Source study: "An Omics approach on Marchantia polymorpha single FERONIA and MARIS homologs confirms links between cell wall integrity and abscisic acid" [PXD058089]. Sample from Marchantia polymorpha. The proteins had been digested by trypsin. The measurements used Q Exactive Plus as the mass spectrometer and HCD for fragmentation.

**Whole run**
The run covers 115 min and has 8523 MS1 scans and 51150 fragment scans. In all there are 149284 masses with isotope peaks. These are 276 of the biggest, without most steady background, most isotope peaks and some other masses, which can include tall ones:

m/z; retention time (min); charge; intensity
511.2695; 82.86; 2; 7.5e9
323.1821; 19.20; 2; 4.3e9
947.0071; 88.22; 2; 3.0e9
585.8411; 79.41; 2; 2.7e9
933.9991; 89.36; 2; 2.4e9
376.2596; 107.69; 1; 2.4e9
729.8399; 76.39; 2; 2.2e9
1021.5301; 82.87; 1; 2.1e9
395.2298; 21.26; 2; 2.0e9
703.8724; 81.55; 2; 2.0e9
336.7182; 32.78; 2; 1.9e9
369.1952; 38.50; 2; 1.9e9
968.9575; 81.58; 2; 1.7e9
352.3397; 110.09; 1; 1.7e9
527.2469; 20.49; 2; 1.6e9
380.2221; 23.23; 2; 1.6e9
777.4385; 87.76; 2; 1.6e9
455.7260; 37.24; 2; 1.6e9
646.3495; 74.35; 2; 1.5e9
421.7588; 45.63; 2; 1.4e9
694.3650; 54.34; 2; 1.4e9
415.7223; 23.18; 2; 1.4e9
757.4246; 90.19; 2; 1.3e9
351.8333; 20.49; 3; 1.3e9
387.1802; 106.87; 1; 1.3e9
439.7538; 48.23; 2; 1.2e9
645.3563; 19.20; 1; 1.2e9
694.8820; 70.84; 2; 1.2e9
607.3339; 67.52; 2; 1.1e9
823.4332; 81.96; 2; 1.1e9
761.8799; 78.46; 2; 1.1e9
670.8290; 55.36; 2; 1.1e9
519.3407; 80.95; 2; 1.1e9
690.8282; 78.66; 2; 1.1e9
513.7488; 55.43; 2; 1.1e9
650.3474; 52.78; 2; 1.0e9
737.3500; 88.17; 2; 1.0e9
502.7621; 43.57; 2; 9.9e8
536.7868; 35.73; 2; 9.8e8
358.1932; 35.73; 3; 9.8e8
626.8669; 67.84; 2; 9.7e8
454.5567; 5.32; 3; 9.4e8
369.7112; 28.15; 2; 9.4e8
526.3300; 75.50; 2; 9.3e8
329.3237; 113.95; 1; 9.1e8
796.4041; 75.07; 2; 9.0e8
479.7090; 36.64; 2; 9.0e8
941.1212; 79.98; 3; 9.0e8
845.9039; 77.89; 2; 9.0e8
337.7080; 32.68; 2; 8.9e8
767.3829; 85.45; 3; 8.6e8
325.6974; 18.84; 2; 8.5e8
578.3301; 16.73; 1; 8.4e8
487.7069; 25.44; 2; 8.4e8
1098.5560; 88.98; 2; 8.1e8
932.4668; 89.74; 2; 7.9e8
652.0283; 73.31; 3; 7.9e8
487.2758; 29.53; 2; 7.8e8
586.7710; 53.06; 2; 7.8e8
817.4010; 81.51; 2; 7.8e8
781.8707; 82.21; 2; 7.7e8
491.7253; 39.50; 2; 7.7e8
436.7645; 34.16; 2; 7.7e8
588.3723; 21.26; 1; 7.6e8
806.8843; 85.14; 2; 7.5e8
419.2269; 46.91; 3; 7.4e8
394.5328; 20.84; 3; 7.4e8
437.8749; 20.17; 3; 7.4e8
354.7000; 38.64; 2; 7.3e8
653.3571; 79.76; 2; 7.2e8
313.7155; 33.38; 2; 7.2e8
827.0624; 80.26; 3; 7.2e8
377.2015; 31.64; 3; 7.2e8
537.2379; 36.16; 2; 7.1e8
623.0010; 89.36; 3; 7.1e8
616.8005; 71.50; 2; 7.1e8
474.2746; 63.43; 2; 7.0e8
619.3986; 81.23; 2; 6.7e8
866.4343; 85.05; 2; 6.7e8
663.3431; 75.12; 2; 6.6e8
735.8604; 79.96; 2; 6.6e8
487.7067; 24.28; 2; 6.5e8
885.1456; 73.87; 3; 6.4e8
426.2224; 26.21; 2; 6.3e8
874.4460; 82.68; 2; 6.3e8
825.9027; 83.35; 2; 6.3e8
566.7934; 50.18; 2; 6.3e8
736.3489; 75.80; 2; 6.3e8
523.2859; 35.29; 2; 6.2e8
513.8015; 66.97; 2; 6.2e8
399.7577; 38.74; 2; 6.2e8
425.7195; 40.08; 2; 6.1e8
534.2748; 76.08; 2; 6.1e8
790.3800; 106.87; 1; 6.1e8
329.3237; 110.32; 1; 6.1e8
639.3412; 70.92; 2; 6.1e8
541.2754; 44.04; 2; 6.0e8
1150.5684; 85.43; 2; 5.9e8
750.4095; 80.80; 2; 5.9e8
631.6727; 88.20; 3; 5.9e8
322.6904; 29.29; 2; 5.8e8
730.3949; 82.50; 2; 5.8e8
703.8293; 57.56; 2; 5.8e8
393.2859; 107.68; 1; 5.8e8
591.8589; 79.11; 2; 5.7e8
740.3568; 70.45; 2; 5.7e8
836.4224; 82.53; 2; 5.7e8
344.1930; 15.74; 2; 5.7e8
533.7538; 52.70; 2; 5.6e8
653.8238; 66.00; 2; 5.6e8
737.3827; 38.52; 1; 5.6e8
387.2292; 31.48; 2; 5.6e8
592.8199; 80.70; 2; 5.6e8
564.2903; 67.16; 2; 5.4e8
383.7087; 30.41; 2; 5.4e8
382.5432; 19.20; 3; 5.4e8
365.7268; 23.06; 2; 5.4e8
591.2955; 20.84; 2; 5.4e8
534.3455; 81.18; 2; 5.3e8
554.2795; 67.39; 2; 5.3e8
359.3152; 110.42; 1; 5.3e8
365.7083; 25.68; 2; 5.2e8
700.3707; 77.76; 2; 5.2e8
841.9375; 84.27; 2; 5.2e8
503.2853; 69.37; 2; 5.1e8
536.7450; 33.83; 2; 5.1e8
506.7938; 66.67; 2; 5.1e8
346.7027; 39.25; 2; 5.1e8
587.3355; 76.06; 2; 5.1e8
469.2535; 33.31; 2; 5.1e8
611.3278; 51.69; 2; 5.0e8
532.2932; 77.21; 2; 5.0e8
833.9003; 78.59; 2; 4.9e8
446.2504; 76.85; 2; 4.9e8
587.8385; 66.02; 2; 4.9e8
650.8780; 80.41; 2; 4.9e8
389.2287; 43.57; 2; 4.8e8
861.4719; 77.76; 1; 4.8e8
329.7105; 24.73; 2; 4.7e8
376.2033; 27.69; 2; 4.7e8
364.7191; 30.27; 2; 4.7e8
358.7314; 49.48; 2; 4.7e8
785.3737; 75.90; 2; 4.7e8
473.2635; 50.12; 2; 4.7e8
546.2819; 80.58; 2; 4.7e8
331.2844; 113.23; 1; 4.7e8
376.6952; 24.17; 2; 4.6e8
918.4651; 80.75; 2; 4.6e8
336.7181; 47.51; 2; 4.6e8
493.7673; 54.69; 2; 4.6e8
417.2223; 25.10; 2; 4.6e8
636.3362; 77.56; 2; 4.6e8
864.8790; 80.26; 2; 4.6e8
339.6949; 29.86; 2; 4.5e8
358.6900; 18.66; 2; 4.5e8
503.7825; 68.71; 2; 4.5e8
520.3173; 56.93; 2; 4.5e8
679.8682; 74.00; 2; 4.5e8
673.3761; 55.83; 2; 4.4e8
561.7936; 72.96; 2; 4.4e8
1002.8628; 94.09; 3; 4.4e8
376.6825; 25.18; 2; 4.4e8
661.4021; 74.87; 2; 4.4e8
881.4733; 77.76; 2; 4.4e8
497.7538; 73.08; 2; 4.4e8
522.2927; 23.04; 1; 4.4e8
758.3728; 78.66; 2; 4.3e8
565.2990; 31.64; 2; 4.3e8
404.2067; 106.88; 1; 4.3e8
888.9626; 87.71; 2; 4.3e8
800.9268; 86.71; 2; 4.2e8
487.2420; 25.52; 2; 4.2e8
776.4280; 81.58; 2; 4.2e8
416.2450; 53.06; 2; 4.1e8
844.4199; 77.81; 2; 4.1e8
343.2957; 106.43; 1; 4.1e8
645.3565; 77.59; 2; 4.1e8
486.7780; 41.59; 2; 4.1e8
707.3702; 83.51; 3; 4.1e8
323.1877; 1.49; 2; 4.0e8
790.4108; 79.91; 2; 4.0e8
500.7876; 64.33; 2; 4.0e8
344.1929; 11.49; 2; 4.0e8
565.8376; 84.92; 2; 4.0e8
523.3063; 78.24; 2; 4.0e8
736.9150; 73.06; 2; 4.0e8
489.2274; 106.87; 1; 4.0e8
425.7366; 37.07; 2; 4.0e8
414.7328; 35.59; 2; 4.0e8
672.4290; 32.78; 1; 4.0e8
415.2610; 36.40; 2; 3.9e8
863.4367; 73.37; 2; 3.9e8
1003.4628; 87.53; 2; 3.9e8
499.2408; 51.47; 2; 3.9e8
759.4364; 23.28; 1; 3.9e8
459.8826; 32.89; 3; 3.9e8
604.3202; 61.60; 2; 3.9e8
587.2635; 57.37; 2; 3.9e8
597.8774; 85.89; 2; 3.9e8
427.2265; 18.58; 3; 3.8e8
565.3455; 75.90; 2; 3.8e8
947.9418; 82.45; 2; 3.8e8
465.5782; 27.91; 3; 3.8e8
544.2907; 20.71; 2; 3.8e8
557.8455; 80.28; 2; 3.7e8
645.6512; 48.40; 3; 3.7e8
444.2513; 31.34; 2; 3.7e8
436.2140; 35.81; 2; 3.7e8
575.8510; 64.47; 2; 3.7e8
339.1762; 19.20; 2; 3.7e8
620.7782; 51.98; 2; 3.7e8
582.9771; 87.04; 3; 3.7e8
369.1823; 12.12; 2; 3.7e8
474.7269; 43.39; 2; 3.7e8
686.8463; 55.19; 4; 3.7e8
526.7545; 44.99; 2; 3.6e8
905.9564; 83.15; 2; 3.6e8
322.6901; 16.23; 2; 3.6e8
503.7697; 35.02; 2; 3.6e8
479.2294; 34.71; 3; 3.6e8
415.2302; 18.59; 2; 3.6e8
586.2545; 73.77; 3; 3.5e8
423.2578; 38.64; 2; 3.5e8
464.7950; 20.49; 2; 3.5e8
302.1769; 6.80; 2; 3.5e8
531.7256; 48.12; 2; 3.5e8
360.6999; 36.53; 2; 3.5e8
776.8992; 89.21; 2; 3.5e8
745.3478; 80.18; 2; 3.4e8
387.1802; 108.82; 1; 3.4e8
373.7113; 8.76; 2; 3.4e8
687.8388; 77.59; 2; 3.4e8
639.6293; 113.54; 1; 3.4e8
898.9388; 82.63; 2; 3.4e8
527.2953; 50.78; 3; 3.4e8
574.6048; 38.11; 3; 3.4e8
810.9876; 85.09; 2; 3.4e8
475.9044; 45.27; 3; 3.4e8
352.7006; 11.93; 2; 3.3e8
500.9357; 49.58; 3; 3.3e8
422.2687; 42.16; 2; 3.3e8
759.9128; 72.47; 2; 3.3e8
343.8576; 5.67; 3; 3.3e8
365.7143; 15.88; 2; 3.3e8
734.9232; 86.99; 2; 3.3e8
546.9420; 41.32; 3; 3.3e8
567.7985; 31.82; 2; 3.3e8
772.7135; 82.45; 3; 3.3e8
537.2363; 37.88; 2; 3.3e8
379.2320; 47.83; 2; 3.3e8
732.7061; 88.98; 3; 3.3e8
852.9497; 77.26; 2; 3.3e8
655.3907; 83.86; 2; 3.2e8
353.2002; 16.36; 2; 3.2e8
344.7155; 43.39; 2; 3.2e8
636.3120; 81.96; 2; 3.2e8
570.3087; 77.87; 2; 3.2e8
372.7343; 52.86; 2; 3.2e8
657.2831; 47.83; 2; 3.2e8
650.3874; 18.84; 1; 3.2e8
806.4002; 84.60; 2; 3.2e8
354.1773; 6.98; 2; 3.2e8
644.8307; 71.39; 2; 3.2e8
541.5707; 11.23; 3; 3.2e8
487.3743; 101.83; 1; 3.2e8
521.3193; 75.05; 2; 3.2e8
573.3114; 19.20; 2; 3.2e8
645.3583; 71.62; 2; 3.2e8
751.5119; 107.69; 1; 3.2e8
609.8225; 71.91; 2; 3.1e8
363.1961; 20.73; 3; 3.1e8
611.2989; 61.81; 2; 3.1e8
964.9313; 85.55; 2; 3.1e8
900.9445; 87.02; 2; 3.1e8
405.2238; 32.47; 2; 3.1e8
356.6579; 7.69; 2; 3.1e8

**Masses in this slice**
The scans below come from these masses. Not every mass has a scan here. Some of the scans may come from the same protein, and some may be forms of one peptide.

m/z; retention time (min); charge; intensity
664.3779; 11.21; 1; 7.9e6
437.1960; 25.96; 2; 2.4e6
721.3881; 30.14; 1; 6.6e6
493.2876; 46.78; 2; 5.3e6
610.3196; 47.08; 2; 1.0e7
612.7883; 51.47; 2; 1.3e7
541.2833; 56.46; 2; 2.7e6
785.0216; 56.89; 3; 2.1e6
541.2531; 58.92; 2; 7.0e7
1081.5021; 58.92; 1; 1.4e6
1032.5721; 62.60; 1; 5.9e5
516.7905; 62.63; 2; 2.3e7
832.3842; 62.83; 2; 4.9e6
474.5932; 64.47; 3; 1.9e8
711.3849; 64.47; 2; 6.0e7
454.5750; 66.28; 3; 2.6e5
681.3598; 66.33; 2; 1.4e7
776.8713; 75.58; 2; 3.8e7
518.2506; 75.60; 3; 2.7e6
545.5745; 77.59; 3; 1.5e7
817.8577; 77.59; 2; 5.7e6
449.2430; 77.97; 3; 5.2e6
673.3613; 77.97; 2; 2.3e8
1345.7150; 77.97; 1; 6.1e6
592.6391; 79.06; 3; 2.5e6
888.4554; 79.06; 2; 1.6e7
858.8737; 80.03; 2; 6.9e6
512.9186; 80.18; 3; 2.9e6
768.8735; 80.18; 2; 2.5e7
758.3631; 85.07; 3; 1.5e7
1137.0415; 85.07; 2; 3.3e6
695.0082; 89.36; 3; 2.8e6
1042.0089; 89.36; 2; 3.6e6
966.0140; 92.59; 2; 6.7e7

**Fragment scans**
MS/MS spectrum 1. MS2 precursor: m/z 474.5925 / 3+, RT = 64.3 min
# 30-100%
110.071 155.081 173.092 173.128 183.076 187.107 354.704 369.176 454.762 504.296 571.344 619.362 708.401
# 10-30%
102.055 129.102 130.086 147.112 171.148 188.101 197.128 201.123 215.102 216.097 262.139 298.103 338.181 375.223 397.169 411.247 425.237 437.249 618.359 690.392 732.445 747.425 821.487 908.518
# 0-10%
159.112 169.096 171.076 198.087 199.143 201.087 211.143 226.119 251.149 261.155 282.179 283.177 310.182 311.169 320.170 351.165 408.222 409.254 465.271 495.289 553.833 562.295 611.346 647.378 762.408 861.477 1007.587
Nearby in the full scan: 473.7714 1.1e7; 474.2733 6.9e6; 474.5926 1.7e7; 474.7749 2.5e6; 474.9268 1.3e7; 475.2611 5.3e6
Call: EADVVSLHPVLDK, near certain, 99%
From: glycerate dehydrogenase (AXG93_3384s1960, A0A176WGK2)
Matched peaks: 102.055 = a1 | 110.071 = immonium H | 129.102 = y1-H2O | 130.086 = y1-NH3 | 147.112 = y1 | 159.112 = int(VS-CO) | 169.096 = int(VS-H2O) | 171.148 = int(VV-CO) | 173.092 = a2 | 173.128 = int(SL-CO) | 183.076 = b2-H2O | 187.107 = int(VS) | 197.128 = int(PV) | 199.143 = int(VV) | 201.087 = b2 | 201.123 = int(SL) | 215.102 = int(DV) | 251.149 = int(LH) | 262.139 = y2 | 298.103 = b3-H2O | 320.170 = int(SLH-H2O) | 338.181 = int(SLH) | 354.704 = y6²⁺ | 375.223 = y3 | 397.169 = b4-H2O | 411.247 = y7²⁺ | 425.237 = int(PVLD) | 437.249 = int(VSLH) | 454.762 = y8²⁺ | 495.289 = y9-H2O²⁺ | 504.296 = y9²⁺ | 553.833 = y10²⁺ | 571.344 = y5 | 611.346 = y11²⁺ | 690.392 = y6-H2O | 708.401 = y6 | 821.487 = y7 | 908.518 = y8 | 1007.587 = y9

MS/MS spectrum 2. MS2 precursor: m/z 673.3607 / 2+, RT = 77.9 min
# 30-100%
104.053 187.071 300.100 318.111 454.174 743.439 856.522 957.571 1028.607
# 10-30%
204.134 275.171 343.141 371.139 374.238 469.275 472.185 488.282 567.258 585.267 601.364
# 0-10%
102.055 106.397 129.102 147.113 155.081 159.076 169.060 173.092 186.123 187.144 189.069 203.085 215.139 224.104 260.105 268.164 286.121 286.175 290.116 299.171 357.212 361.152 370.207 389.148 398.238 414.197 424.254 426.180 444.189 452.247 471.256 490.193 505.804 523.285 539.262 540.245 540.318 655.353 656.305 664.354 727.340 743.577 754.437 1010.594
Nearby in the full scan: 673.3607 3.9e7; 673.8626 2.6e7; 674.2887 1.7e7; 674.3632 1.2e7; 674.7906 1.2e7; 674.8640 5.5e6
Call: EGMATLAALNVAGK, near certain, 99%
From: glycerate dehydrogenase (AXG93_3384s1960, A0A176WGK2)
Matched peaks: 102.055 = a1 | 104.053 = immonium M | 129.102 = y1-H2O | 147.113 = y1 | 155.081 = int(AT-H2O) | 159.076 = a2 | 169.060 = b2-H2O | 173.092 = int(AT) | 186.123 = y2-H2O | 187.071 = b2 | 187.144 = int(TL-CO) | 189.069 = int(GM) | 203.085 = int(MA) | 204.134 = y2 | 215.139 = int(TL) | 260.105 = int(GMA) | 268.164 = int(ATL-H2O) | 275.171 = y3 | 286.175 = int(ATL) | 290.116 = a3 | 299.171 = int(ALN) | 300.100 = b3-H2O | 318.111 = b3 | 357.212 = y4-NH3 | 361.152 = a4 | 370.207 = int(AALN) | 371.139 = b4-H2O | 374.238 = y4 | 389.148 = b4 | 398.238 = int(ALNV) | 471.256 = y5-NH3 | 472.185 = b5-H2O | 488.282 = y5 | 490.193 = b5 | 505.804 = y11-H2O²⁺ | 585.267 = b6-H2O | 601.364 = y6 | 656.305 = b7-H2O | 664.354 = prec-H2O²⁺ | 727.340 = b8-H2O | 743.439 = y8 | 856.522 = y9 | 957.571 = y10 | 1010.594 = y11-H2O | 1028.607 = y11

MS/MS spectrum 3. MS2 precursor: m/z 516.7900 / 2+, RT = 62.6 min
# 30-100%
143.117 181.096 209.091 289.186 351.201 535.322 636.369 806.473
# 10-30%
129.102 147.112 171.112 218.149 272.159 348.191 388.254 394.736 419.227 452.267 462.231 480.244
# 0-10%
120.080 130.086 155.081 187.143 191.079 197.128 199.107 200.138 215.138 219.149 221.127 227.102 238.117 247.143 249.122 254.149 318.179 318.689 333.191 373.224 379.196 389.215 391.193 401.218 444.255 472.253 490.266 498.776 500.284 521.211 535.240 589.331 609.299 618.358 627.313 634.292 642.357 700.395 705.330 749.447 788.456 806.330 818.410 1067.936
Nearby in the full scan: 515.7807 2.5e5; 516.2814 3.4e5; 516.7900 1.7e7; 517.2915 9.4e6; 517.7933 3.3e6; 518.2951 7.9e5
Call: EPGLTFVAAK, near certain, 99%
From: Peptidase A1 domain-containing protein (Mp_4g21390, A0AAF6BCA3)
Matched peaks: 120.080 = immonium F | 129.102 = y1-H2O | 130.086 = y1-NH3 | 143.117 = int(GL-CO) | 147.112 = y1 | 155.081 = int(PG) | 171.112 = int(GL) | 187.143 = int(LT-CO) | 197.128 = int(LT-H2O) | 199.107 = a2 | 200.138 = y2-H2O | 209.091 = b2-H2O | 215.138 = int(LT) | 218.149 = y2 | 219.149 = int(FV-CO) | 221.127 = int(TF-CO) | 227.102 = b2 | 247.143 = int(FV) | 249.122 = int(TF) | 272.159 = y3-NH3 | 289.186 = y3 | 318.179 = int(FVA) | 318.689 = y6²⁺ | 348.191 = int(TFV) | 379.196 = b4-H2O | 388.254 = y4 | 389.215 = int(FVAA) | 394.736 = y8-H2O²⁺ | 419.227 = int(GLTF) | 452.267 = y9²⁺ | 480.244 = b5-H2O | 535.322 = y5 | 618.358 = y6-H2O | 627.313 = b6-H2O | 636.369 = y6 | 749.447 = y7 | 788.456 = y8-H2O | 806.473 = y8

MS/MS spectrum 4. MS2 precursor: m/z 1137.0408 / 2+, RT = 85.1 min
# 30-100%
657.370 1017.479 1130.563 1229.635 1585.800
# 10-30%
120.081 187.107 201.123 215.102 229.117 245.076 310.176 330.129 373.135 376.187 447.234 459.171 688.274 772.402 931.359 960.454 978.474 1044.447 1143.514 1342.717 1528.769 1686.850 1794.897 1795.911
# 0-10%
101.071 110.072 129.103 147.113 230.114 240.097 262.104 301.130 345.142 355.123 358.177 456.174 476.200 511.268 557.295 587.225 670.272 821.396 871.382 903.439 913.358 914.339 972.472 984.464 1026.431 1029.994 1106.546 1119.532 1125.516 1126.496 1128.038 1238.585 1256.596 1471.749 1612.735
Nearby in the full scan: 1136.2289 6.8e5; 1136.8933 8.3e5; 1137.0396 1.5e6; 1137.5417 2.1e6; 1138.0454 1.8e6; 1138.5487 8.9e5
Call: DVDEQTGGELVLGGMDPLHYK, near certain, 99%
From: Peptidase A1 domain-containing protein (Mp_4g21390, A0AAF6BCA3)
Matched peaks: 101.071 = immonium Q | 110.072 = immonium H | 129.103 = y1-H2O | 147.113 = y1 | 187.107 = a2 | 215.102 = b2 | 230.114 = int(QT) | 245.076 = int(DE) | 301.130 = int(HY) | 310.176 = y2 | 330.129 = b3 | 345.142 = int(TGGE) | 355.123 = int(DEQ-H2O) | 373.135 = int(DEQ) | 447.234 = y3 | 459.171 = b4 | 511.268 = int(PLHY) | 587.225 = b5 | 657.370 = y5 | 670.272 = b6-H2O | 688.274 = b6 | 772.402 = y6 | 903.439 = y7 | 913.358 = b9-H2O | 914.339 = b9-NH3 | 931.359 = b9 | 960.454 = y8 | 972.472 = y18²⁺ | 1017.479 = y9 | 1026.431 = b10-H2O | 1029.994 = y19²⁺ | 1044.447 = b10 | 1126.496 = b11-NH3 | 1128.038 = prec-H2O²⁺ | 1130.563 = y10 | 1143.514 = b11 | 1229.635 = y11 | 1238.585 = b12-H2O | 1256.596 = b12 | 1342.717 = y12 | 1471.749 = y13 | 1528.769 = y14 | 1585.800 = y15 | 1686.850 = y16

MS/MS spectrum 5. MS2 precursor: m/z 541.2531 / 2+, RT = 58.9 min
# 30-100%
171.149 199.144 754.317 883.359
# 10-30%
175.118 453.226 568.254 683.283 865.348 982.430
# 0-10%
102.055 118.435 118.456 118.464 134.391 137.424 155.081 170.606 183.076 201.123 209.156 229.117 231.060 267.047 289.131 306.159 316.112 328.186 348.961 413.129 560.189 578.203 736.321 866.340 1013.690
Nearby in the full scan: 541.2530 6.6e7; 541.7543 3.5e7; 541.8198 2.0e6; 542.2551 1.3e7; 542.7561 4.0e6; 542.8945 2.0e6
Call: VVEADDFMR, near certain, 99%
From: glycerate dehydrogenase (AXG93_3384s1960, A0A176WGK2)
Matched peaks: 102.055 = immonium E | 171.149 = a2 | 175.118 = y1 | 199.144 = b2 | 201.123 = int(VE-CO) | 229.117 = int(VE) | 231.060 = int(DD) | 289.131 = y2-NH3 | 306.159 = y2 | 316.112 = int(EAD) | 328.186 = b3 | 453.226 = y3 | 568.254 = y4 | 683.283 = y5 | 754.317 = y6 | 865.348 = y7-H2O | 866.340 = y7-NH3 | 883.359 = y7 | 982.430 = y8

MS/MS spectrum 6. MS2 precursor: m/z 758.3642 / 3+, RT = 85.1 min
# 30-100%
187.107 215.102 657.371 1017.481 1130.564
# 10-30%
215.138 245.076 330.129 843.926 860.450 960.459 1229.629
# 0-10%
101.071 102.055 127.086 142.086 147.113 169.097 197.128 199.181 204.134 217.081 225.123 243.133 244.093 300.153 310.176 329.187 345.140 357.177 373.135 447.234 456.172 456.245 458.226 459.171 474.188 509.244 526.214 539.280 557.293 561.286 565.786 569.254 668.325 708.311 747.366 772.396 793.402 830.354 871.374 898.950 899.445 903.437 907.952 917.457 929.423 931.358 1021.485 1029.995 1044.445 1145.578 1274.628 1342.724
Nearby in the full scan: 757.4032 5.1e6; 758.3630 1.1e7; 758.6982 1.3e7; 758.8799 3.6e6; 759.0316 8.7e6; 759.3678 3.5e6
Same neutral mass as scan 4, in a different charge state and at about the same time. Shared peaks include that scan's y6, y7, y8, y9, y10, y11, y12 and y19²⁺.
Call: DVDEQTGGELVLGGMDPLHYK, near certain, 99%
From: Peptidase A1 domain-containing protein (Mp_4g21390, A0AAF6BCA3)
Matched peaks: 101.071 = immonium Q | 102.055 = immonium E | 147.113 = y1 | 187.107 = a2 | 215.102 = b2 | 215.138 = int(EL-CO) | 217.081 = int(DE-CO) | 225.123 = int(EL-H2O) | 243.133 = int(EL) | 244.093 = int(GGE) | 245.076 = int(DE) | 300.153 = int(GEL) | 310.176 = y2 | 329.187 = y5²⁺ | 330.129 = b3 | 345.140 = int(TGGE) | 357.177 = int(GGEL) | 373.135 = int(DEQ) | 447.234 = y3 | 459.171 = b4 | 509.244 = y9²⁺ | 565.786 = y10²⁺ | 657.371 = y5 | 772.396 = y6 | 793.402 = y15²⁺ | 843.926 = y16²⁺ | 898.950 = y17-H2O²⁺ | 899.445 = y17-NH3²⁺ | 903.437 = y7 | 907.952 = y17²⁺ | 931.358 = b9 | 960.459 = y8 | 1017.481 = y9 | 1021.485 = y19-NH3²⁺ | 1029.995 = y19²⁺ | 1044.445 = b10 | 1130.564 = y10 | 1229.629 = y11 | 1342.724 = y12

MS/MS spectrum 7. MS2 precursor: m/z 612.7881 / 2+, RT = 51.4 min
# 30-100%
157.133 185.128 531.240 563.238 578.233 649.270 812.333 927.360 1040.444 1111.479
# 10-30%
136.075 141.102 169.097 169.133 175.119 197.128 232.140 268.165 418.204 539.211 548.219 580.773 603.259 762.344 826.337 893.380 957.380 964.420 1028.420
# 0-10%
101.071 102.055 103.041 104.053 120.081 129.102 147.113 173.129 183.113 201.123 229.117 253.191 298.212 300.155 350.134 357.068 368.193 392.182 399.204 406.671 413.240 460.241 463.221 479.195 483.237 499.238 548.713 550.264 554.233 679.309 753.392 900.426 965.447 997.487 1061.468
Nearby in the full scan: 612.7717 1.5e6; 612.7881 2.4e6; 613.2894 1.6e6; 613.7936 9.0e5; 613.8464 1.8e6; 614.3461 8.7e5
Call: IAIDYAC[+57.0215]GEGR, near certain, 99%
From: glucan endo-1,3-beta-D-glucosidase (Mp_6g13240, A0AAF6BRL2)
Matched peaks: 102.055 = immonium E | 136.075 = immonium Y | 157.133 = a2 | 175.119 = y1 | 185.128 = b2 | 201.123 = int(ID-CO) | 229.117 = int(ID) | 232.140 = y2 | 298.212 = b3 | 300.155 = int(AID) | 350.134 = int(DYA) | 392.182 = int(IDY) | 406.671 = y7²⁺ | 413.240 = b4 | 418.204 = y4 | 463.221 = int(AIDY) | 578.233 = y5 | 649.270 = y6 | 812.333 = y7 | 927.360 = y8 | 1040.444 = y9 | 1111.479 = y10
Apparently also in the isolation window: VPAMM[+15.9949]ELM[+15.9949]DR [z=2] - 197.128 = b2 | 268.165 = b3 | 399.204 = b4 | 550.264 = y4 | 679.309 = y5 | 826.337 = y6 | 957.380 = y7 | 1028.420 = y8

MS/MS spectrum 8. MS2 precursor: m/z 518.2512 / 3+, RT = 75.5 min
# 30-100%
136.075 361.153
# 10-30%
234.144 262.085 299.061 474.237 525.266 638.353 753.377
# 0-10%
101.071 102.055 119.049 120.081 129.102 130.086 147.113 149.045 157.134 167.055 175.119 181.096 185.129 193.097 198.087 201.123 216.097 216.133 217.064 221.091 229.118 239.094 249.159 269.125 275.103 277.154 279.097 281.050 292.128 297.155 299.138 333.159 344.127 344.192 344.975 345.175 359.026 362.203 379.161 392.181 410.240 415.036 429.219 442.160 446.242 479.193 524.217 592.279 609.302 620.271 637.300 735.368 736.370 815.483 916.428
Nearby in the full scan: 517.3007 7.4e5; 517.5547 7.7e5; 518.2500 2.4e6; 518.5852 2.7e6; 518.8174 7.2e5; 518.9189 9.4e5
Call: M[+15.9949]NVIYYDLYQSK, near certain, 99%
From: glycerate dehydrogenase (AXG93_3384s1960, A0A176WGK2)
Matched peaks: 101.071 = immonium Q | 129.102 = y1-H2O | 130.086 = y1-NH3 | 136.075 = immonium Y | 147.113 = y1 | 198.087 = b2-CH4SO | 201.123 = int(DL-CO) | 216.097 = int(QS) | 216.133 = y2-H2O | 229.118 = int(DL) | 234.144 = y2 | 249.159 = int(IY-CO) | 262.085 = b2 | 277.154 = int(IY) | 279.097 = int(YD) | 292.128 = int(YQ) | 297.155 = b3-CH4SO | 333.159 = a3 | 344.127 = b3-NH3 | 344.192 = y3-H2O | 345.175 = y3-NH3 | 361.153 = b3 | 362.203 = y3 | 379.161 = int(YQS) | 392.181 = int(YDL) | 410.240 = b4-CH4SO | 442.160 = int(YYD) | 446.242 = a4 | 474.237 = b4 | 525.266 = y4 | 609.302 = a5 | 620.271 = b5-NH3 | 637.300 = b5 | 638.353 = y5 | 735.368 = y6-H2O | 736.370 = b6-CH4SO | 753.377 = y6

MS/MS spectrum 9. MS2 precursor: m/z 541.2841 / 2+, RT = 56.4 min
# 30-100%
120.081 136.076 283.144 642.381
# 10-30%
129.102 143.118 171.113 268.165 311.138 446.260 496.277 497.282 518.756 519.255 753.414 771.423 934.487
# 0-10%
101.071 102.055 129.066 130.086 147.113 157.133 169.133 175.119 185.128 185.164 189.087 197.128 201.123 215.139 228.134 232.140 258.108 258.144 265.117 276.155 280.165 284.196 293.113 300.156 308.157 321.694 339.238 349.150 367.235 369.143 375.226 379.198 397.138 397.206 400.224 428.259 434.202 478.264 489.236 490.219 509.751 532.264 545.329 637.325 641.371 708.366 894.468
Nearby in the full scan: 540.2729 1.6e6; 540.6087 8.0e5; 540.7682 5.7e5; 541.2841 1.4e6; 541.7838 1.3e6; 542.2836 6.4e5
Call: FYEPVAVEK, near certain, 99%
From: AP complex subunit sigma (Mp_1g14560, A0AAF6AQ61)
Matched peaks: 102.055 = immonium E | 120.081 = immonium F | 129.102 = y1-H2O | 130.086 = y1-NH3 | 136.076 = immonium Y | 143.118 = int(VA-CO) | 147.113 = y1 | 169.133 = int(PV-CO) | 171.113 = int(VA) | 197.128 = int(PV) | 258.144 = y2-H2O | 265.117 = int(YE-CO) | 268.165 = int(PVA) | 276.155 = y2 | 283.144 = a2 | 293.113 = int(YE) | 300.156 = int(AVE) | 311.138 = b2 | 321.694 = y6²⁺ | 367.235 = int(PVAV) | 375.226 = y3 | 397.206 = int(EPVA) | 446.260 = y4 | 489.236 = int(YEPV) | 496.277 = int(PVAVE) | 545.329 = y5 | 642.381 = y6 | 753.414 = y7-H2O | 771.423 = y7 | 934.487 = y8

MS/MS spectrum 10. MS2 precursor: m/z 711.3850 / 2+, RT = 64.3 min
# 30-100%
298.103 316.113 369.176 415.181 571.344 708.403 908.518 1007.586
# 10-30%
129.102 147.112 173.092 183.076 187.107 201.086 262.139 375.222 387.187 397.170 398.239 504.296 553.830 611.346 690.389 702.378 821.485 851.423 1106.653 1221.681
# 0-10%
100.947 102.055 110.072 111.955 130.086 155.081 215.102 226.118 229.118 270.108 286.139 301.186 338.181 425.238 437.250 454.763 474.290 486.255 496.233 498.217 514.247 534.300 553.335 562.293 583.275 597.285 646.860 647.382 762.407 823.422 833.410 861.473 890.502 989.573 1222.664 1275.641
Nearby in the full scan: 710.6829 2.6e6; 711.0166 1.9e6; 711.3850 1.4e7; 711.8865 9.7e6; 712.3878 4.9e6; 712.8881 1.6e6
Same neutral mass as scan 1, at another charge and at about the same time. The peaks in common include scan 1's y6, y7, y8, y8²⁺, y9, y9²⁺, y10²⁺ and y11²⁺.
Call: EADVVSLHPVLDK, near certain, 99%
From: glycerate dehydrogenase (AXG93_3384s1960, A0A176WGK2)
Matched peaks: 102.055 = a1 | 110.072 = immonium H | 129.102 = y1-H2O | 130.086 = y1-NH3 | 147.112 = y1 | 173.092 = a2 | 183.076 = b2-H2O | 187.107 = int(VS) | 201.086 = b2 | 215.102 = int(DV) | 229.118 = int(LD) | 262.139 = y2 | 286.139 = int(ADV) | 298.103 = b3-H2O | 316.113 = b3 | 338.181 = int(SLH) | 375.222 = y3 | 387.187 = a4 | 397.170 = b4-H2O | 415.181 = b4 | 425.238 = int(PVLD) | 437.250 = int(VSLH) | 454.763 = y8²⁺ | 474.290 = y4 | 486.255 = a5 | 504.296 = y9²⁺ | 514.247 = b5 | 553.335 = y5-H2O | 553.830 = y10²⁺ | 571.344 = y5 | 583.275 = b6-H2O | 611.346 = y11²⁺ | 646.860 = y12²⁺ | 690.389 = y6-H2O | 702.378 = prec-H2O²⁺ | 708.403 = y6 | 821.485 = y7 | 833.410 = b8-H2O | 851.423 = b8 | 890.502 = y8-H2O | 908.518 = y8 | 989.573 = y9-H2O | 1007.586 = y9 | 1106.653 = y10 | 1221.681 = y11

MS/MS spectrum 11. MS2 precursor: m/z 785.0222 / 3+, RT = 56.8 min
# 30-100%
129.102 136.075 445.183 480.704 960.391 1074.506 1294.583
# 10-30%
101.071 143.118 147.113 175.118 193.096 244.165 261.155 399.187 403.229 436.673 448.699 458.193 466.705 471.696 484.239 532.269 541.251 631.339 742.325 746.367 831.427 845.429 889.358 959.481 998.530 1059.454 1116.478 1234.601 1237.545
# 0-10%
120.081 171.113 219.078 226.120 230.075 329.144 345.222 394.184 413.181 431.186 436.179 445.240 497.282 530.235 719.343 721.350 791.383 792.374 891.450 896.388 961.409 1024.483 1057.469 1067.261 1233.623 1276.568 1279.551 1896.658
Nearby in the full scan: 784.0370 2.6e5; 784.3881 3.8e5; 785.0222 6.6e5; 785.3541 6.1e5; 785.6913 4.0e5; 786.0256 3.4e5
Call: AGGHAFSNM[+15.9949]AVGYN[+0.9840]NVDVEAANK, very likely, 90% / AGGHAFSNM[+15.9949]AVGYNN[+0.9840]VDVEAANK, long shot, 5%
From: glycerate dehydrogenase (AXG93_3384s1960, A0A176WGK2)
Matched peaks for the first candidate: 101.071 = a2 | 120.081 = immonium F | 129.102 = y1-H2O | 136.075 = immonium Y | 143.118 = int(AV-CO) | 147.113 = y1 | 171.113 = int(AV) | 219.078 = int(M[+15.9949]A) | 230.075 = int(N[+0.9840]N) | 261.155 = y2 | 329.144 = int(N[+0.9840]NV) | 394.184 = b5 | 403.229 = y4 | 436.179 = b9-H2O²⁺ | 436.673 = b9-NH3²⁺ | 445.183 = b9²⁺ | 471.696 = b10-H2O²⁺ | 480.704 = b10²⁺ | 530.235 = b11²⁺ | 532.269 = y5 | 541.251 = b6 | 631.339 = y6 | 742.325 = b8 | 746.367 = y7 | 845.429 = y8 | 889.358 = b9 | 959.481 = y9 | 960.391 = b10 | 1057.469 = y10-NH3 | 1059.454 = b11 | 1074.506 = y10 | 1116.478 = b12 | 1276.568 = y12-H2O | 1279.551 = b13 | 1294.583 = y12

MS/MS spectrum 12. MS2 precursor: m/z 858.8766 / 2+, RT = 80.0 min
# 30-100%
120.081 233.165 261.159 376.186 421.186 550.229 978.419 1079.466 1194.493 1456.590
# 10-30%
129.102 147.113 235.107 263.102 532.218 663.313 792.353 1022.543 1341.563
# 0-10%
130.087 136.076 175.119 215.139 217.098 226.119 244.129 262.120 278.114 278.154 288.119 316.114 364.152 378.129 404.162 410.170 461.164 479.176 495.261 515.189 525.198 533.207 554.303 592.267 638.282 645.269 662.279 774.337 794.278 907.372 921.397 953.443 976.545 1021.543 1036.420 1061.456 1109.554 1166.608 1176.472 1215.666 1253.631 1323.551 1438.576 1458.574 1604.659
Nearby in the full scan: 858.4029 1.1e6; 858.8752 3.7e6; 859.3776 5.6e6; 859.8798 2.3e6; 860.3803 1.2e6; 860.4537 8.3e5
Call: LFDFDTGEEIEC[+57.0215]NK, near certain, 99%
From: Serine-threonine kinase receptor-associated protein (AXG93_868s1270, A0A176VK06)
Matched peaks: 120.081 = immonium F | 129.102 = y1-H2O | 130.087 = y1-NH3 | 147.113 = y1 | 233.165 = a2 | 235.107 = int(FD-CO) | 244.129 = y2-NH3 | 261.159 = b2 | 263.102 = int(FD) | 288.119 = int(TGE) | 316.114 = int(GEE) | 364.152 = int(FDT) | 376.186 = b3 | 378.129 = int(DFD) | 404.162 = y3-NH3 | 410.170 = int(FDF) | 421.186 = y3 | 479.176 = int(DFDT) | 525.198 = int(FDFD) | 532.218 = y4-H2O | 533.207 = y4-NH3 | 550.229 = y4 | 638.282 = b5 | 662.279 = y11-H2O²⁺ | 663.313 = y5 | 774.337 = y6-H2O | 792.353 = y6 | 921.397 = y7 | 978.419 = y8 | 1036.420 = b9-H2O | 1061.456 = y9-H2O | 1079.466 = y9 | 1194.493 = y10 | 1323.551 = y11-H2O | 1341.563 = y11 | 1438.576 = b12-H2O | 1456.590 = b12

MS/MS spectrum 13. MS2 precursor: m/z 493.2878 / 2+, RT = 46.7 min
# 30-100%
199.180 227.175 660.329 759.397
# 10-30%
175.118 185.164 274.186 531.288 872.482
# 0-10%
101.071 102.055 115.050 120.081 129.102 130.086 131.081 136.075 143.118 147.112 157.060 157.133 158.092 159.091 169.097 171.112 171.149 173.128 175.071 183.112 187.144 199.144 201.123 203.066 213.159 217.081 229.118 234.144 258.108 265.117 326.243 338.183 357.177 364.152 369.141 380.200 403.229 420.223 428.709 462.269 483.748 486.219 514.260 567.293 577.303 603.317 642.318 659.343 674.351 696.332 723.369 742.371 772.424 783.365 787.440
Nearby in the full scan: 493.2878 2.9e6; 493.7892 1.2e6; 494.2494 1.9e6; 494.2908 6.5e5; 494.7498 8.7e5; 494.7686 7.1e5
Call: LLVEQEVR, near certain, 99%
From: AAA+ ATPase domain-containing protein (AXG93_2752s1710, A0A176VWA3)
Matched peaks: 101.071 = immonium Q | 102.055 = immonium E | 158.092 = y1-NH3 | 175.118 = y1 | 185.164 = int(LV-CO) | 199.180 = a2 | 201.123 = int(VE-CO) | 213.159 = int(LV) | 227.175 = b2 | 229.118 = int(VE) | 258.108 = int(EQ) | 274.186 = y2 | 326.243 = b3 | 357.177 = int(VEQ) | 380.200 = y6²⁺ | 403.229 = y3 | 486.219 = int(VEQE) | 514.260 = y4-NH3 | 531.288 = y4 | 642.318 = y5-H2O | 660.329 = y5 | 742.371 = y6-NH3 | 759.397 = y6 | 872.482 = y7

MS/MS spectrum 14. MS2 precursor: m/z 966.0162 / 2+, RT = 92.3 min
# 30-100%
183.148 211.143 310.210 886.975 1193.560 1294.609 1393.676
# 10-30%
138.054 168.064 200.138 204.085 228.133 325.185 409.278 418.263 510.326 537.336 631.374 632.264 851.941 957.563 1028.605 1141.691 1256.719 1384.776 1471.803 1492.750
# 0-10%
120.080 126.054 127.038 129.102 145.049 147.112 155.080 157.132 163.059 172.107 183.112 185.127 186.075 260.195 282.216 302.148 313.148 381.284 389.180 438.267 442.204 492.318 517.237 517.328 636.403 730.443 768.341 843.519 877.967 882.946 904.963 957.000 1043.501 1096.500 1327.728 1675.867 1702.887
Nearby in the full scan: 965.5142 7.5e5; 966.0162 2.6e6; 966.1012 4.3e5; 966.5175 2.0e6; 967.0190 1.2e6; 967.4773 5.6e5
Call: GTPGFSGADLANLVNVSALK, near certain, 99%
From: AAA+ ATPase domain-containing protein (AXG93_2752s1710, A0A176VWA3)
Matched peaks: 120.080 = immonium F | 129.102 = y1-H2O | 147.112 = y1 | 228.133 = a3 | 260.195 = y2 | 302.148 = int(PGF) | 313.148 = b4 | 389.180 = int(PGFS) | 418.263 = y4 | 442.204 = b5-H2O | 517.237 = int(PGFSGA) | 517.328 = y5 | 631.374 = y6 | 730.443 = y7 | 843.519 = y8 | 877.967 = y18-H2O²⁺ | 886.975 = y18²⁺ | 957.000 = prec-H2O²⁺ | 957.563 = y9 | 1028.605 = y10 | 1141.691 = y11 | 1256.719 = y12 | 1384.776 = y14 | 1471.803 = y15

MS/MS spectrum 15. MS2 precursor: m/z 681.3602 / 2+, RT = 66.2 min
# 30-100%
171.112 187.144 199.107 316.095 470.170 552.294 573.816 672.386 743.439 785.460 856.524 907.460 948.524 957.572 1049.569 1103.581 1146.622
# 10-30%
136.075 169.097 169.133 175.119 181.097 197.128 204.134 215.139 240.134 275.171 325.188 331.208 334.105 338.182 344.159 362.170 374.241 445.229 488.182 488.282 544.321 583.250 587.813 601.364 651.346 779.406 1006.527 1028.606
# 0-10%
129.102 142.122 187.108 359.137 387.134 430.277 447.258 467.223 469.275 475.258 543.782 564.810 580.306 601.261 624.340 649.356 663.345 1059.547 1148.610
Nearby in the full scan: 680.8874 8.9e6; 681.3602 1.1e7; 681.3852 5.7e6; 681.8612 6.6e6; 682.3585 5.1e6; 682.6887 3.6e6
Relative to scan 2, this peptide measures about 16.00 Da heavier. The peaks in common include that scan's y3, y4, y5, y6, y8, y9, y10 and y11. Moved by the same mass: scan 2's b3 to 334.105.
Call: EGM[+15.9949]ATLAALNVAGK, near certain, 99%
From: glycerate dehydrogenase (AXG93_3384s1960, A0A176WGK2)
Matched peaks: 129.102 = y1-H2O | 187.108 = y2-NH3 | 204.134 = y2 | 275.171 = y3 | 316.095 = b3-H2O | 334.105 = b3 | 374.241 = y4 | 387.134 = b4-H2O | 488.182 = b5-H2O | 488.282 = y5 | 601.261 = b6-H2O | 601.364 = y6 | 649.356 = prec-CH4SO²⁺ | 743.439 = y8 | 856.524 = y9 | 957.572 = y10 | 1028.606 = y11
Apparently also in the isolation window: ITPTYIQNVGVR [z=2] - 175.119 = y1 | 215.139 = b2 | 331.208 = y3 | 430.277 = y4 | 544.321 = y5 | 785.460 = y7 | 948.524 = y8 | 1049.569 = y9 | 1146.622 = y10

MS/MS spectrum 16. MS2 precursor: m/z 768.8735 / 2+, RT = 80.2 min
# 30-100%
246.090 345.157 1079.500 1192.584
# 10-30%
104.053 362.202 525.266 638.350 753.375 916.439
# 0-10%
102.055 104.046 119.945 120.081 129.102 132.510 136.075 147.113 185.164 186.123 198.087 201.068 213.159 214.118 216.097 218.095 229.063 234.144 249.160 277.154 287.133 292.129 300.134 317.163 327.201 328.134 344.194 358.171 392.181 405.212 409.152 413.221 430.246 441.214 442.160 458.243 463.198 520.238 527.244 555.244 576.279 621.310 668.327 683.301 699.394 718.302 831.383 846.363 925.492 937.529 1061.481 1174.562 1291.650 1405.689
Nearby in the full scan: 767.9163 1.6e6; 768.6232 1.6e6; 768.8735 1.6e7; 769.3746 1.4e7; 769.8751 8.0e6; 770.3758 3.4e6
Compared with scan 8, this peptide measures about 16.00 Da lighter. The peaks in common include that scan's y1, y2, y3, y4, y5 and y6. Shifted by that mass: scan 8's b2 to 246.090, b3 to 345.157, b4 to 458.243, b5 to 621.310.
Call: MNVIYYDLYQSK, near certain, 99%
From: glycerate dehydrogenase (AXG93_3384s1960, A0A176WGK2)
Matched peaks: 104.053 = immonium M | 129.102 = y1-H2O | 136.075 = immonium Y | 147.113 = y1 | 185.164 = int(VI-CO) | 186.123 = int(NV-CO) | 198.087 = int(QS-H2O) | 213.159 = int(VI) | 214.118 = int(NV) | 216.097 = int(QS) | 218.095 = a2 | 229.063 = b2-NH3 | 234.144 = y2 | 246.090 = b2 | 249.160 = int(IY-CO) | 277.154 = int(IY) | 292.129 = int(YQ) | 317.163 = a3 | 327.201 = int(NVI) | 328.134 = b3-NH3 | 344.194 = y3-H2O | 345.157 = b3 | 362.202 = y3 | 392.181 = int(YDL) | 405.212 = int(LYQ) | 430.246 = a4 | 441.214 = b4-NH3 | 442.160 = int(YYD) | 458.243 = b4 | 520.238 = int(DLYQ) | 525.266 = y4 | 555.244 = int(IYYD) | 621.310 = b5 | 638.350 = y5 | 753.375 = y6 | 916.439 = y7 | 1061.481 = y8-H2O | 1079.500 = y8 | 1174.562 = y9-H2O | 1192.584 = y9 | 1291.650 = y10 | 1405.689 = y11

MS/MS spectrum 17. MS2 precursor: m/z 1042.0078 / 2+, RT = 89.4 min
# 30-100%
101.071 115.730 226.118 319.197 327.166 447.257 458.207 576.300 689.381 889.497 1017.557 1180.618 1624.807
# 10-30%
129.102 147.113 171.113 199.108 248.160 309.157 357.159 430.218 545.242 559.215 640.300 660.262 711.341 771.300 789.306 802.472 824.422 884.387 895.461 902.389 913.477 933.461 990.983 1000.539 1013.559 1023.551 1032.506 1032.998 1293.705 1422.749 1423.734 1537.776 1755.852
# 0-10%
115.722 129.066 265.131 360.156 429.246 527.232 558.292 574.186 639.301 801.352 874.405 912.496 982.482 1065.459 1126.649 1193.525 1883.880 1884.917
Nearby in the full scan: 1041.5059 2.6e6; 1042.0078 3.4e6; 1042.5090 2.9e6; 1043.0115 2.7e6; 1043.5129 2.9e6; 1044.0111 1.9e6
Call: TPQMSDEIYQSLLEQATK picked at isotope +1, near certain, 99%
From: Lipocalin/cytosolic fatty-acid binding domain-containing protein (AXG93_2338s1040, A0A176VK44)
Matched peaks: 101.071 = immonium Q | 129.102 = y1-H2O | 147.113 = y1 | 171.113 = a2 | 199.108 = b2 | 226.118 = int(PQ) | 248.160 = y2 | 309.157 = b3-H2O | 319.197 = y3 | 327.166 = b3 | 357.159 = int(PQM) | 429.246 = y4-H2O | 447.257 = y4 | 458.207 = b4 | 527.232 = b5-H2O | 545.242 = b5 | 558.292 = y5-H2O | 559.215 = int(PQMSD) | 576.300 = y5 | 660.262 = b6 | 689.381 = y6 | 771.300 = b7-H2O | 789.306 = b7 | 802.472 = y7 | 884.387 = b8-H2O | 889.497 = y8 | 902.389 = b8 | 933.461 = y16-H2O²⁺ | 990.983 = y17²⁺ | 1000.539 = y9-NH3 | 1017.557 = y9 | 1032.506 = prec-H2O²⁺ | 1032.998 = prec-NH3²⁺ | 1065.459 = b9 | 1180.618 = y10 | 1193.525 = b10 | 1293.705 = y11 | 1422.749 = y12 | 1537.776 = y13 | 1624.807 = y14 | 1755.852 = y15

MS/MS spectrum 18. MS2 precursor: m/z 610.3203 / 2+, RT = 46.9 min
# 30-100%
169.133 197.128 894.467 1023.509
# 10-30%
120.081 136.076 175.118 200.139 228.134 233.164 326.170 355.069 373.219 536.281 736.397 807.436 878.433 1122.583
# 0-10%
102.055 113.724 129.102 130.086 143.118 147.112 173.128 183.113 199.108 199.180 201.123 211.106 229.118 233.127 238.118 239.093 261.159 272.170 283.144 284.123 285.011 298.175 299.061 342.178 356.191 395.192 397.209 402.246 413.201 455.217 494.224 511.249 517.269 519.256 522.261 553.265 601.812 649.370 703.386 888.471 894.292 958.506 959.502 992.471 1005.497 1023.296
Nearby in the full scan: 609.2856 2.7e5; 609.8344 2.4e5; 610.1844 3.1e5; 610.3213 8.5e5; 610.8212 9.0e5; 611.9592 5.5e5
Call: PVESASLYPTR, near certain, 99%
From: Serine-threonine kinase receptor-associated protein (AXG93_868s1270, A0A176VK06)
Matched peaks: 102.055 = immonium E | 136.076 = immonium Y | 169.133 = a2 | 173.128 = int(SL-CO) | 175.118 = y1 | 183.113 = int(SL-H2O) | 197.128 = b2 | 199.108 = int(PT) | 201.123 = int(SL) | 211.106 = int(VE-H2O) | 229.118 = int(VE) | 298.175 = a3 | 326.170 = b3 | 356.191 = y3-NH3 | 373.219 = y3 | 395.192 = b4-H2O | 413.201 = b4 | 519.256 = y4-NH3 | 536.281 = y4 | 553.265 = b6-H2O | 649.370 = y5 | 736.397 = y6 | 807.436 = y7 | 894.467 = y8 | 1005.497 = y9-H2O | 1023.509 = y9 | 1122.583 = y10

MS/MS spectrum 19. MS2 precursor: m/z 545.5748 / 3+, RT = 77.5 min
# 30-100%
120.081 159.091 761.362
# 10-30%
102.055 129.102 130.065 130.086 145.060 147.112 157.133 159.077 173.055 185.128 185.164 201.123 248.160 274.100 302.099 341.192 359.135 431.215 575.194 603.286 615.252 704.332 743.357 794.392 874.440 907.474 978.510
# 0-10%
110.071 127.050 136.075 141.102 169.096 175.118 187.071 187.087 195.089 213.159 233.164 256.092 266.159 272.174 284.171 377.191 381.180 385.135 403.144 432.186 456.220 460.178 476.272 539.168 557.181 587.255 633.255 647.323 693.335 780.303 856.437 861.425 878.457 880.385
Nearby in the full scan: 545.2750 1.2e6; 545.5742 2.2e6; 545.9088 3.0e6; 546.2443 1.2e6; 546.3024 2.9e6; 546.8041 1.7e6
Call: N[+0.9840]GETGDWIGTFDGHK, near certain, 98%
From: Serine-threonine kinase receptor-associated protein (AXG93_868s1270, A0A176VK06)
Matched peaks: 102.055 = immonium E | 110.071 = immonium H | 120.081 = immonium F | 129.102 = y1-H2O | 130.086 = y1-NH3 | 145.060 = a2 | 147.112 = y1 | 159.077 = int(TG) | 159.091 = immonium W | 173.055 = b2 | 187.071 = int(GE) | 195.089 = int(GH) | 266.159 = y2-H2O | 274.100 = a3 | 284.171 = y2 | 302.099 = b3 | 341.192 = y3 | 359.135 = int(GDW) | 381.180 = y7²⁺ | 385.135 = b4-H2O | 403.144 = b4 | 456.220 = y4 | 460.178 = int(TGDW) | 557.181 = b6-H2O | 575.194 = b6 | 603.286 = y5 | 704.332 = y6 | 761.362 = y7 | 856.437 = y8-H2O | 874.440 = y8

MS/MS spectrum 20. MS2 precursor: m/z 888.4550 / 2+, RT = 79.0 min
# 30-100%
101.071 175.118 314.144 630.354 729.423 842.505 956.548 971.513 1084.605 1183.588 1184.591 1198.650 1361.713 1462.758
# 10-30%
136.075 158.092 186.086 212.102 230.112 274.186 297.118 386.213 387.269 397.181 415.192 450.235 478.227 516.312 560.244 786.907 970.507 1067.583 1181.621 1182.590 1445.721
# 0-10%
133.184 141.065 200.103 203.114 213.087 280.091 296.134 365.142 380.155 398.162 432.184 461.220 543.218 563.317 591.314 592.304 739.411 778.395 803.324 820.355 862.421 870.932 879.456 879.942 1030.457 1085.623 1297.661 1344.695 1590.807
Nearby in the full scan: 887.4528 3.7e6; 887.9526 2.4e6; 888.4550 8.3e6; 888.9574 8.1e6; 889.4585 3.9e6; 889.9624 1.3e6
Call: NAQTYNQNLVNELVR, near certain, 99%
From: glucan endo-1,3-beta-D-glucosidase (Mp_6g13240, A0AAF6BRL2)
Matched peaks: 101.071 = immonium Q | 136.075 = immonium Y | 158.092 = a2 | 175.118 = y1 | 186.086 = b2 | 200.103 = int(AQ) | 212.102 = int(QT-H2O) | 230.112 = int(QT) | 274.186 = y2 | 296.134 = b3-H2O | 297.118 = b3-NH3 | 314.144 = b3 | 387.269 = y3 | 397.181 = b4-H2O | 398.162 = b4-NH3 | 415.192 = b4 | 516.312 = y4 | 560.244 = b5-H2O | 591.314 = y10-NH3²⁺ | 630.354 = y5 | 729.423 = y6 | 786.907 = y13-H2O²⁺ | 803.324 = b7-NH3 | 820.355 = b7 | 842.505 = y7 | 879.942 = prec-NH3²⁺ | 956.548 = y8 | 1030.457 = b9-NH3 | 1067.583 = y9-NH3 | 1084.605 = y9 | 1181.621 = y10-NH3 | 1198.650 = y10 | 1344.695 = y11-NH3 | 1361.713 = y11 | 1445.721 = y12-NH3 | 1462.758 = y12 | 1590.807 = y13

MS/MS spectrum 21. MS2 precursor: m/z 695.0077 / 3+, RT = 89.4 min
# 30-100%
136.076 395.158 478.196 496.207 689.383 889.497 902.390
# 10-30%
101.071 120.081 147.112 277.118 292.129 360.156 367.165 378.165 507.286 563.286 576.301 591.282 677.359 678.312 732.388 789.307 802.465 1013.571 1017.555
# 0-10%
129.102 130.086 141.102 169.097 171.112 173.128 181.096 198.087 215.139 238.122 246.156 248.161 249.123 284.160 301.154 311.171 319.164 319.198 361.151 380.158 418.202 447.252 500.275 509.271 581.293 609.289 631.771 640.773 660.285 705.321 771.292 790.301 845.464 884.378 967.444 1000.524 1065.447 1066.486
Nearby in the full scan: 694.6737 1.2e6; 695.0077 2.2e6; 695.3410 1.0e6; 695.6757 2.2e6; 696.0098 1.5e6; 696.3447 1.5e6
Call: TPQMSDEIYQSLLEQATK picked at isotope +1, near certain, 99%
From: Lipocalin/cytosolic fatty-acid binding domain-containing protein (AXG93_2338s1040, A0A176VK44)
Matched peaks: 101.071 = immonium Q | 129.102 = y1-H2O | 130.086 = y1-NH3 | 136.076 = immonium Y | 147.112 = y1 | 171.112 = a2 | 181.096 = b2-H2O | 248.161 = y2 | 319.198 = y3 | 447.252 = y4 | 500.275 = y9-H2O²⁺ | 576.301 = y5 | 689.383 = y6 | 771.292 = b7-H2O | 789.307 = b7 | 802.465 = y7 | 884.378 = b8-H2O | 889.497 = y8 | 902.390 = b8 | 1000.524 = y9-NH3 | 1017.555 = y9 | 1065.447 = b9

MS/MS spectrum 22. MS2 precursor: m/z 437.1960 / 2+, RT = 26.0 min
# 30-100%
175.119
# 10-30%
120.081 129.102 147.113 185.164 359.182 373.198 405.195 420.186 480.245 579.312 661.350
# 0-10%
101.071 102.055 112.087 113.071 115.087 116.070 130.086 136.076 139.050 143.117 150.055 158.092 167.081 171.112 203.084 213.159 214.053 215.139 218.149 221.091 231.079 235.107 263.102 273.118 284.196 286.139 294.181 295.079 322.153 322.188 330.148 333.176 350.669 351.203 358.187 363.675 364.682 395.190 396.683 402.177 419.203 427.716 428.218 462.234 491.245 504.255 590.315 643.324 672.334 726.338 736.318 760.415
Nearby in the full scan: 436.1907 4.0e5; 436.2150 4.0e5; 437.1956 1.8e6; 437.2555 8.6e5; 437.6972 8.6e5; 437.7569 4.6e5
Call: M[+15.9949]M[+15.9949]VEGFK, near certain, 99%
From: glycerate dehydrogenase (AXG93_3384s1960, A0A176WGK2)
Matched peaks: 102.055 = immonium E | 120.081 = immonium F | 129.102 = y1-H2O | 130.086 = y1-NH3 | 147.113 = y1 | 231.079 = b2-CH4SO | 294.181 = y2 | 295.079 = b2 | 330.148 = b3-CH4SO | 351.203 = y3 | 363.675 = y6²⁺ | 405.195 = prec-CH4SO²⁺ | 462.234 = y4-H2O | 480.245 = y4 | 579.312 = y5
Apparently also in the isolation window: IVAVGTDAK [z=2] - 213.159 = b2 | 218.149 = y2 | 284.196 = b3 | 333.176 = y3 | 491.245 = y5 | 590.315 = y6 | 661.350 = y7 | 760.415 = y8

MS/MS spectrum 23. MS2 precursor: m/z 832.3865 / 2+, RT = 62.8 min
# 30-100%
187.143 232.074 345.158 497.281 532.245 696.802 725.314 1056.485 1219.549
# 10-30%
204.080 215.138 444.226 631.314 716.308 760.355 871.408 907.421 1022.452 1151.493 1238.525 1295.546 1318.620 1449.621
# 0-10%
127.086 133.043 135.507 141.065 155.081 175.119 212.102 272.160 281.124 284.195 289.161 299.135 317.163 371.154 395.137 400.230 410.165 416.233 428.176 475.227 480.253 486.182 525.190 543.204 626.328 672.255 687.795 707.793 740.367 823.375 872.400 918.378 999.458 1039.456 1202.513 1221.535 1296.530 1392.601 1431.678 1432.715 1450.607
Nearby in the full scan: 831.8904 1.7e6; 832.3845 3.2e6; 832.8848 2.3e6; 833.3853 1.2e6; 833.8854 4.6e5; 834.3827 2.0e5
Call: TIGPGSEDFEVGGENR, very likely, 90%
From: Serine-threonine kinase receptor-associated protein (AXG93_868s1270, A0A176VK06)
Matched peaks: 127.086 = int(GP-CO) | 155.081 = int(GP) | 175.119 = y1 | 187.143 = a2 | 212.102 = int(GPG) | 215.138 = b2 | 272.160 = b3 | 289.161 = y2 | 299.135 = int(GPGS) | 371.154 = int(PGSE) | 475.227 = y4 | 486.182 = int(PGSED) | 532.245 = y5 | 631.314 = y6 | 687.795 = y13-H2O²⁺ | 696.802 = y13²⁺ | 716.308 = y14-H2O²⁺ | 725.314 = y14²⁺ | 760.355 = y7 | 823.375 = prec-H2O²⁺ | 907.421 = y8 | 1022.452 = y9 | 1151.493 = y10 | 1238.525 = y11 | 1295.546 = y12 | 1392.601 = y13 | 1449.621 = y14

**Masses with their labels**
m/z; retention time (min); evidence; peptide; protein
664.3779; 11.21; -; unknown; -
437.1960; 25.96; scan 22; M[+15.9949]M[+15.9949]VEGFK; glycerate dehydrogenase (A0A176WGK2)
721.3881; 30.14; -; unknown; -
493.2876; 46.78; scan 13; LLVEQEVR; AAA+ ATPase domain-containing protein (A0A176VWA3)
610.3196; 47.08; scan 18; PVESASLYPTR; Serine-threonine kinase receptor-associated protein (A0A176VK06)
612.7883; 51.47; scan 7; IAIDYAC[+57.0215]GEGR; glucan endo-1,3-beta-D-glucosidase (A0AAF6BRL2)
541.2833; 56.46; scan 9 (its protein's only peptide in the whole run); FYEPVAVEK; AP complex subunit sigma (A0AAF6AQ61) (rests on one peptide)
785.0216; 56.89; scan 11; AGGHAFSNM[+15.9949]AVGYN[+0.9840]NVDVEAANK (site uncertain); glycerate dehydrogenase (A0A176WGK2)
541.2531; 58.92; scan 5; VVEADDFMR; glycerate dehydrogenase (A0A176WGK2)
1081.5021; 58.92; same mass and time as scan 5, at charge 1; VVEADDFMR; glycerate dehydrogenase (A0A176WGK2)
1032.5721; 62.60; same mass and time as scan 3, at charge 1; EPGLTFVAAK; Peptidase A1 domain-containing protein (A0AAF6BCA3)
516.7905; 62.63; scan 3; EPGLTFVAAK; Peptidase A1 domain-containing protein (A0AAF6BCA3)
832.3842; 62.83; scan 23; TIGPGSEDFEVGGENR; Serine-threonine kinase receptor-associated protein (A0A176VK06)
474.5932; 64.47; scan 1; EADVVSLHPVLDK; glycerate dehydrogenase (A0A176WGK2)
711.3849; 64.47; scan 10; EADVVSLHPVLDK; glycerate dehydrogenase (A0A176WGK2)
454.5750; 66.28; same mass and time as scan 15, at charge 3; EGM[+15.9949]ATLAALNVAGK; glycerate dehydrogenase (A0A176WGK2)
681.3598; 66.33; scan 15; EGM[+15.9949]ATLAALNVAGK; glycerate dehydrogenase (A0A176WGK2)
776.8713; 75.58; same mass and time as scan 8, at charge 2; M[+15.9949]NVIYYDLYQSK; glycerate dehydrogenase (A0A176WGK2)
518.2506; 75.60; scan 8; M[+15.9949]NVIYYDLYQSK; glycerate dehydrogenase (A0A176WGK2)
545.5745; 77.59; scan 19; N[+0.9840]GETGDWIGTFDGHK; Serine-threonine kinase receptor-associated protein (A0A176VK06)
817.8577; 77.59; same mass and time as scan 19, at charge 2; N[+0.9840]GETGDWIGTFDGHK; Serine-threonine kinase receptor-associated protein (A0A176VK06)
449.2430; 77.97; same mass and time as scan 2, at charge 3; EGMATLAALNVAGK; glycerate dehydrogenase (A0A176WGK2)
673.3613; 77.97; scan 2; EGMATLAALNVAGK; glycerate dehydrogenase (A0A176WGK2)
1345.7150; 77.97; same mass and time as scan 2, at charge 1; EGMATLAALNVAGK; glycerate dehydrogenase (A0A176WGK2)
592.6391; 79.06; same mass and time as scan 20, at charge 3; NAQTYNQNLVNELVR; glucan endo-1,3-beta-D-glucosidase (A0AAF6BRL2)
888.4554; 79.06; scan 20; NAQTYNQNLVNELVR; glucan endo-1,3-beta-D-glucosidase (A0AAF6BRL2)
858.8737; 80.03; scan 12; LFDFDTGEEIEC[+57.0215]NK; Serine-threonine kinase receptor-associated protein (A0A176VK06)
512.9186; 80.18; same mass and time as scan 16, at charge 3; MNVIYYDLYQSK; glycerate dehydrogenase (A0A176WGK2)
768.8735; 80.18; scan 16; MNVIYYDLYQSK; glycerate dehydrogenase (A0A176WGK2)
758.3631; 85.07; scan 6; DVDEQTGGELVLGGMDPLHYK; Peptidase A1 domain-containing protein (A0AAF6BCA3)
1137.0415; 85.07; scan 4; DVDEQTGGELVLGGMDPLHYK; Peptidase A1 domain-containing protein (A0AAF6BCA3)
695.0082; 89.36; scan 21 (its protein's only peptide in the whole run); TPQMSDEIYQSLLEQATK picked at isotope +1; Lipocalin/cytosolic fatty-acid binding domain-containing protein (A0A176VK44) (rests on one peptide)
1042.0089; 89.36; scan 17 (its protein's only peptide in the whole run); TPQMSDEIYQSLLEQATK picked at isotope +1; Lipocalin/cytosolic fatty-acid binding domain-containing protein (A0A176VK44) (rests on one peptide)
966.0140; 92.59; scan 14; GTPGFSGADLANLVNVSALK; AAA+ ATPase domain-containing protein (A0A176VWA3)

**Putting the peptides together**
- Scans 1, 2, 5, 8, 10, 11, 15, 16 and 22: 6 peptides of glycerate dehydrogenase (AXG93_3384s1960, A0A176WGK2). These scans cover residues 84-106, 192-200, 237-255, 290-302 and 403-416 of its 463 residues.
- Scans 3, 4 and 6: 2 peptides of Peptidase A1 domain-containing protein (Mp_4g21390, A0AAF6BCA3). These scans cover residues 176-185 and 227-247 of its 506 residues.
- Scans 7 and 20: 2 peptides of glucan endo-1,3-beta-D-glucosidase (Mp_6g13240, A0AAF6BRL2). These scans cover residues 288-302 and 381-391 of its 484 residues.
- Scans 12, 18, 19 and 23: 4 peptides of Serine-threonine kinase receptor-associated protein (AXG93_868s1270, A0A176VK06). These scans cover residues 47-61, 229-239, 253-266 and 298-313 of its 342 residues.
- Scans 13 and 14: 2 peptides of AAA+ ATPase domain-containing protein (AXG93_2752s1710, A0A176VWA3). These scans cover residues 442-461 and 623-630 of its 725 residues.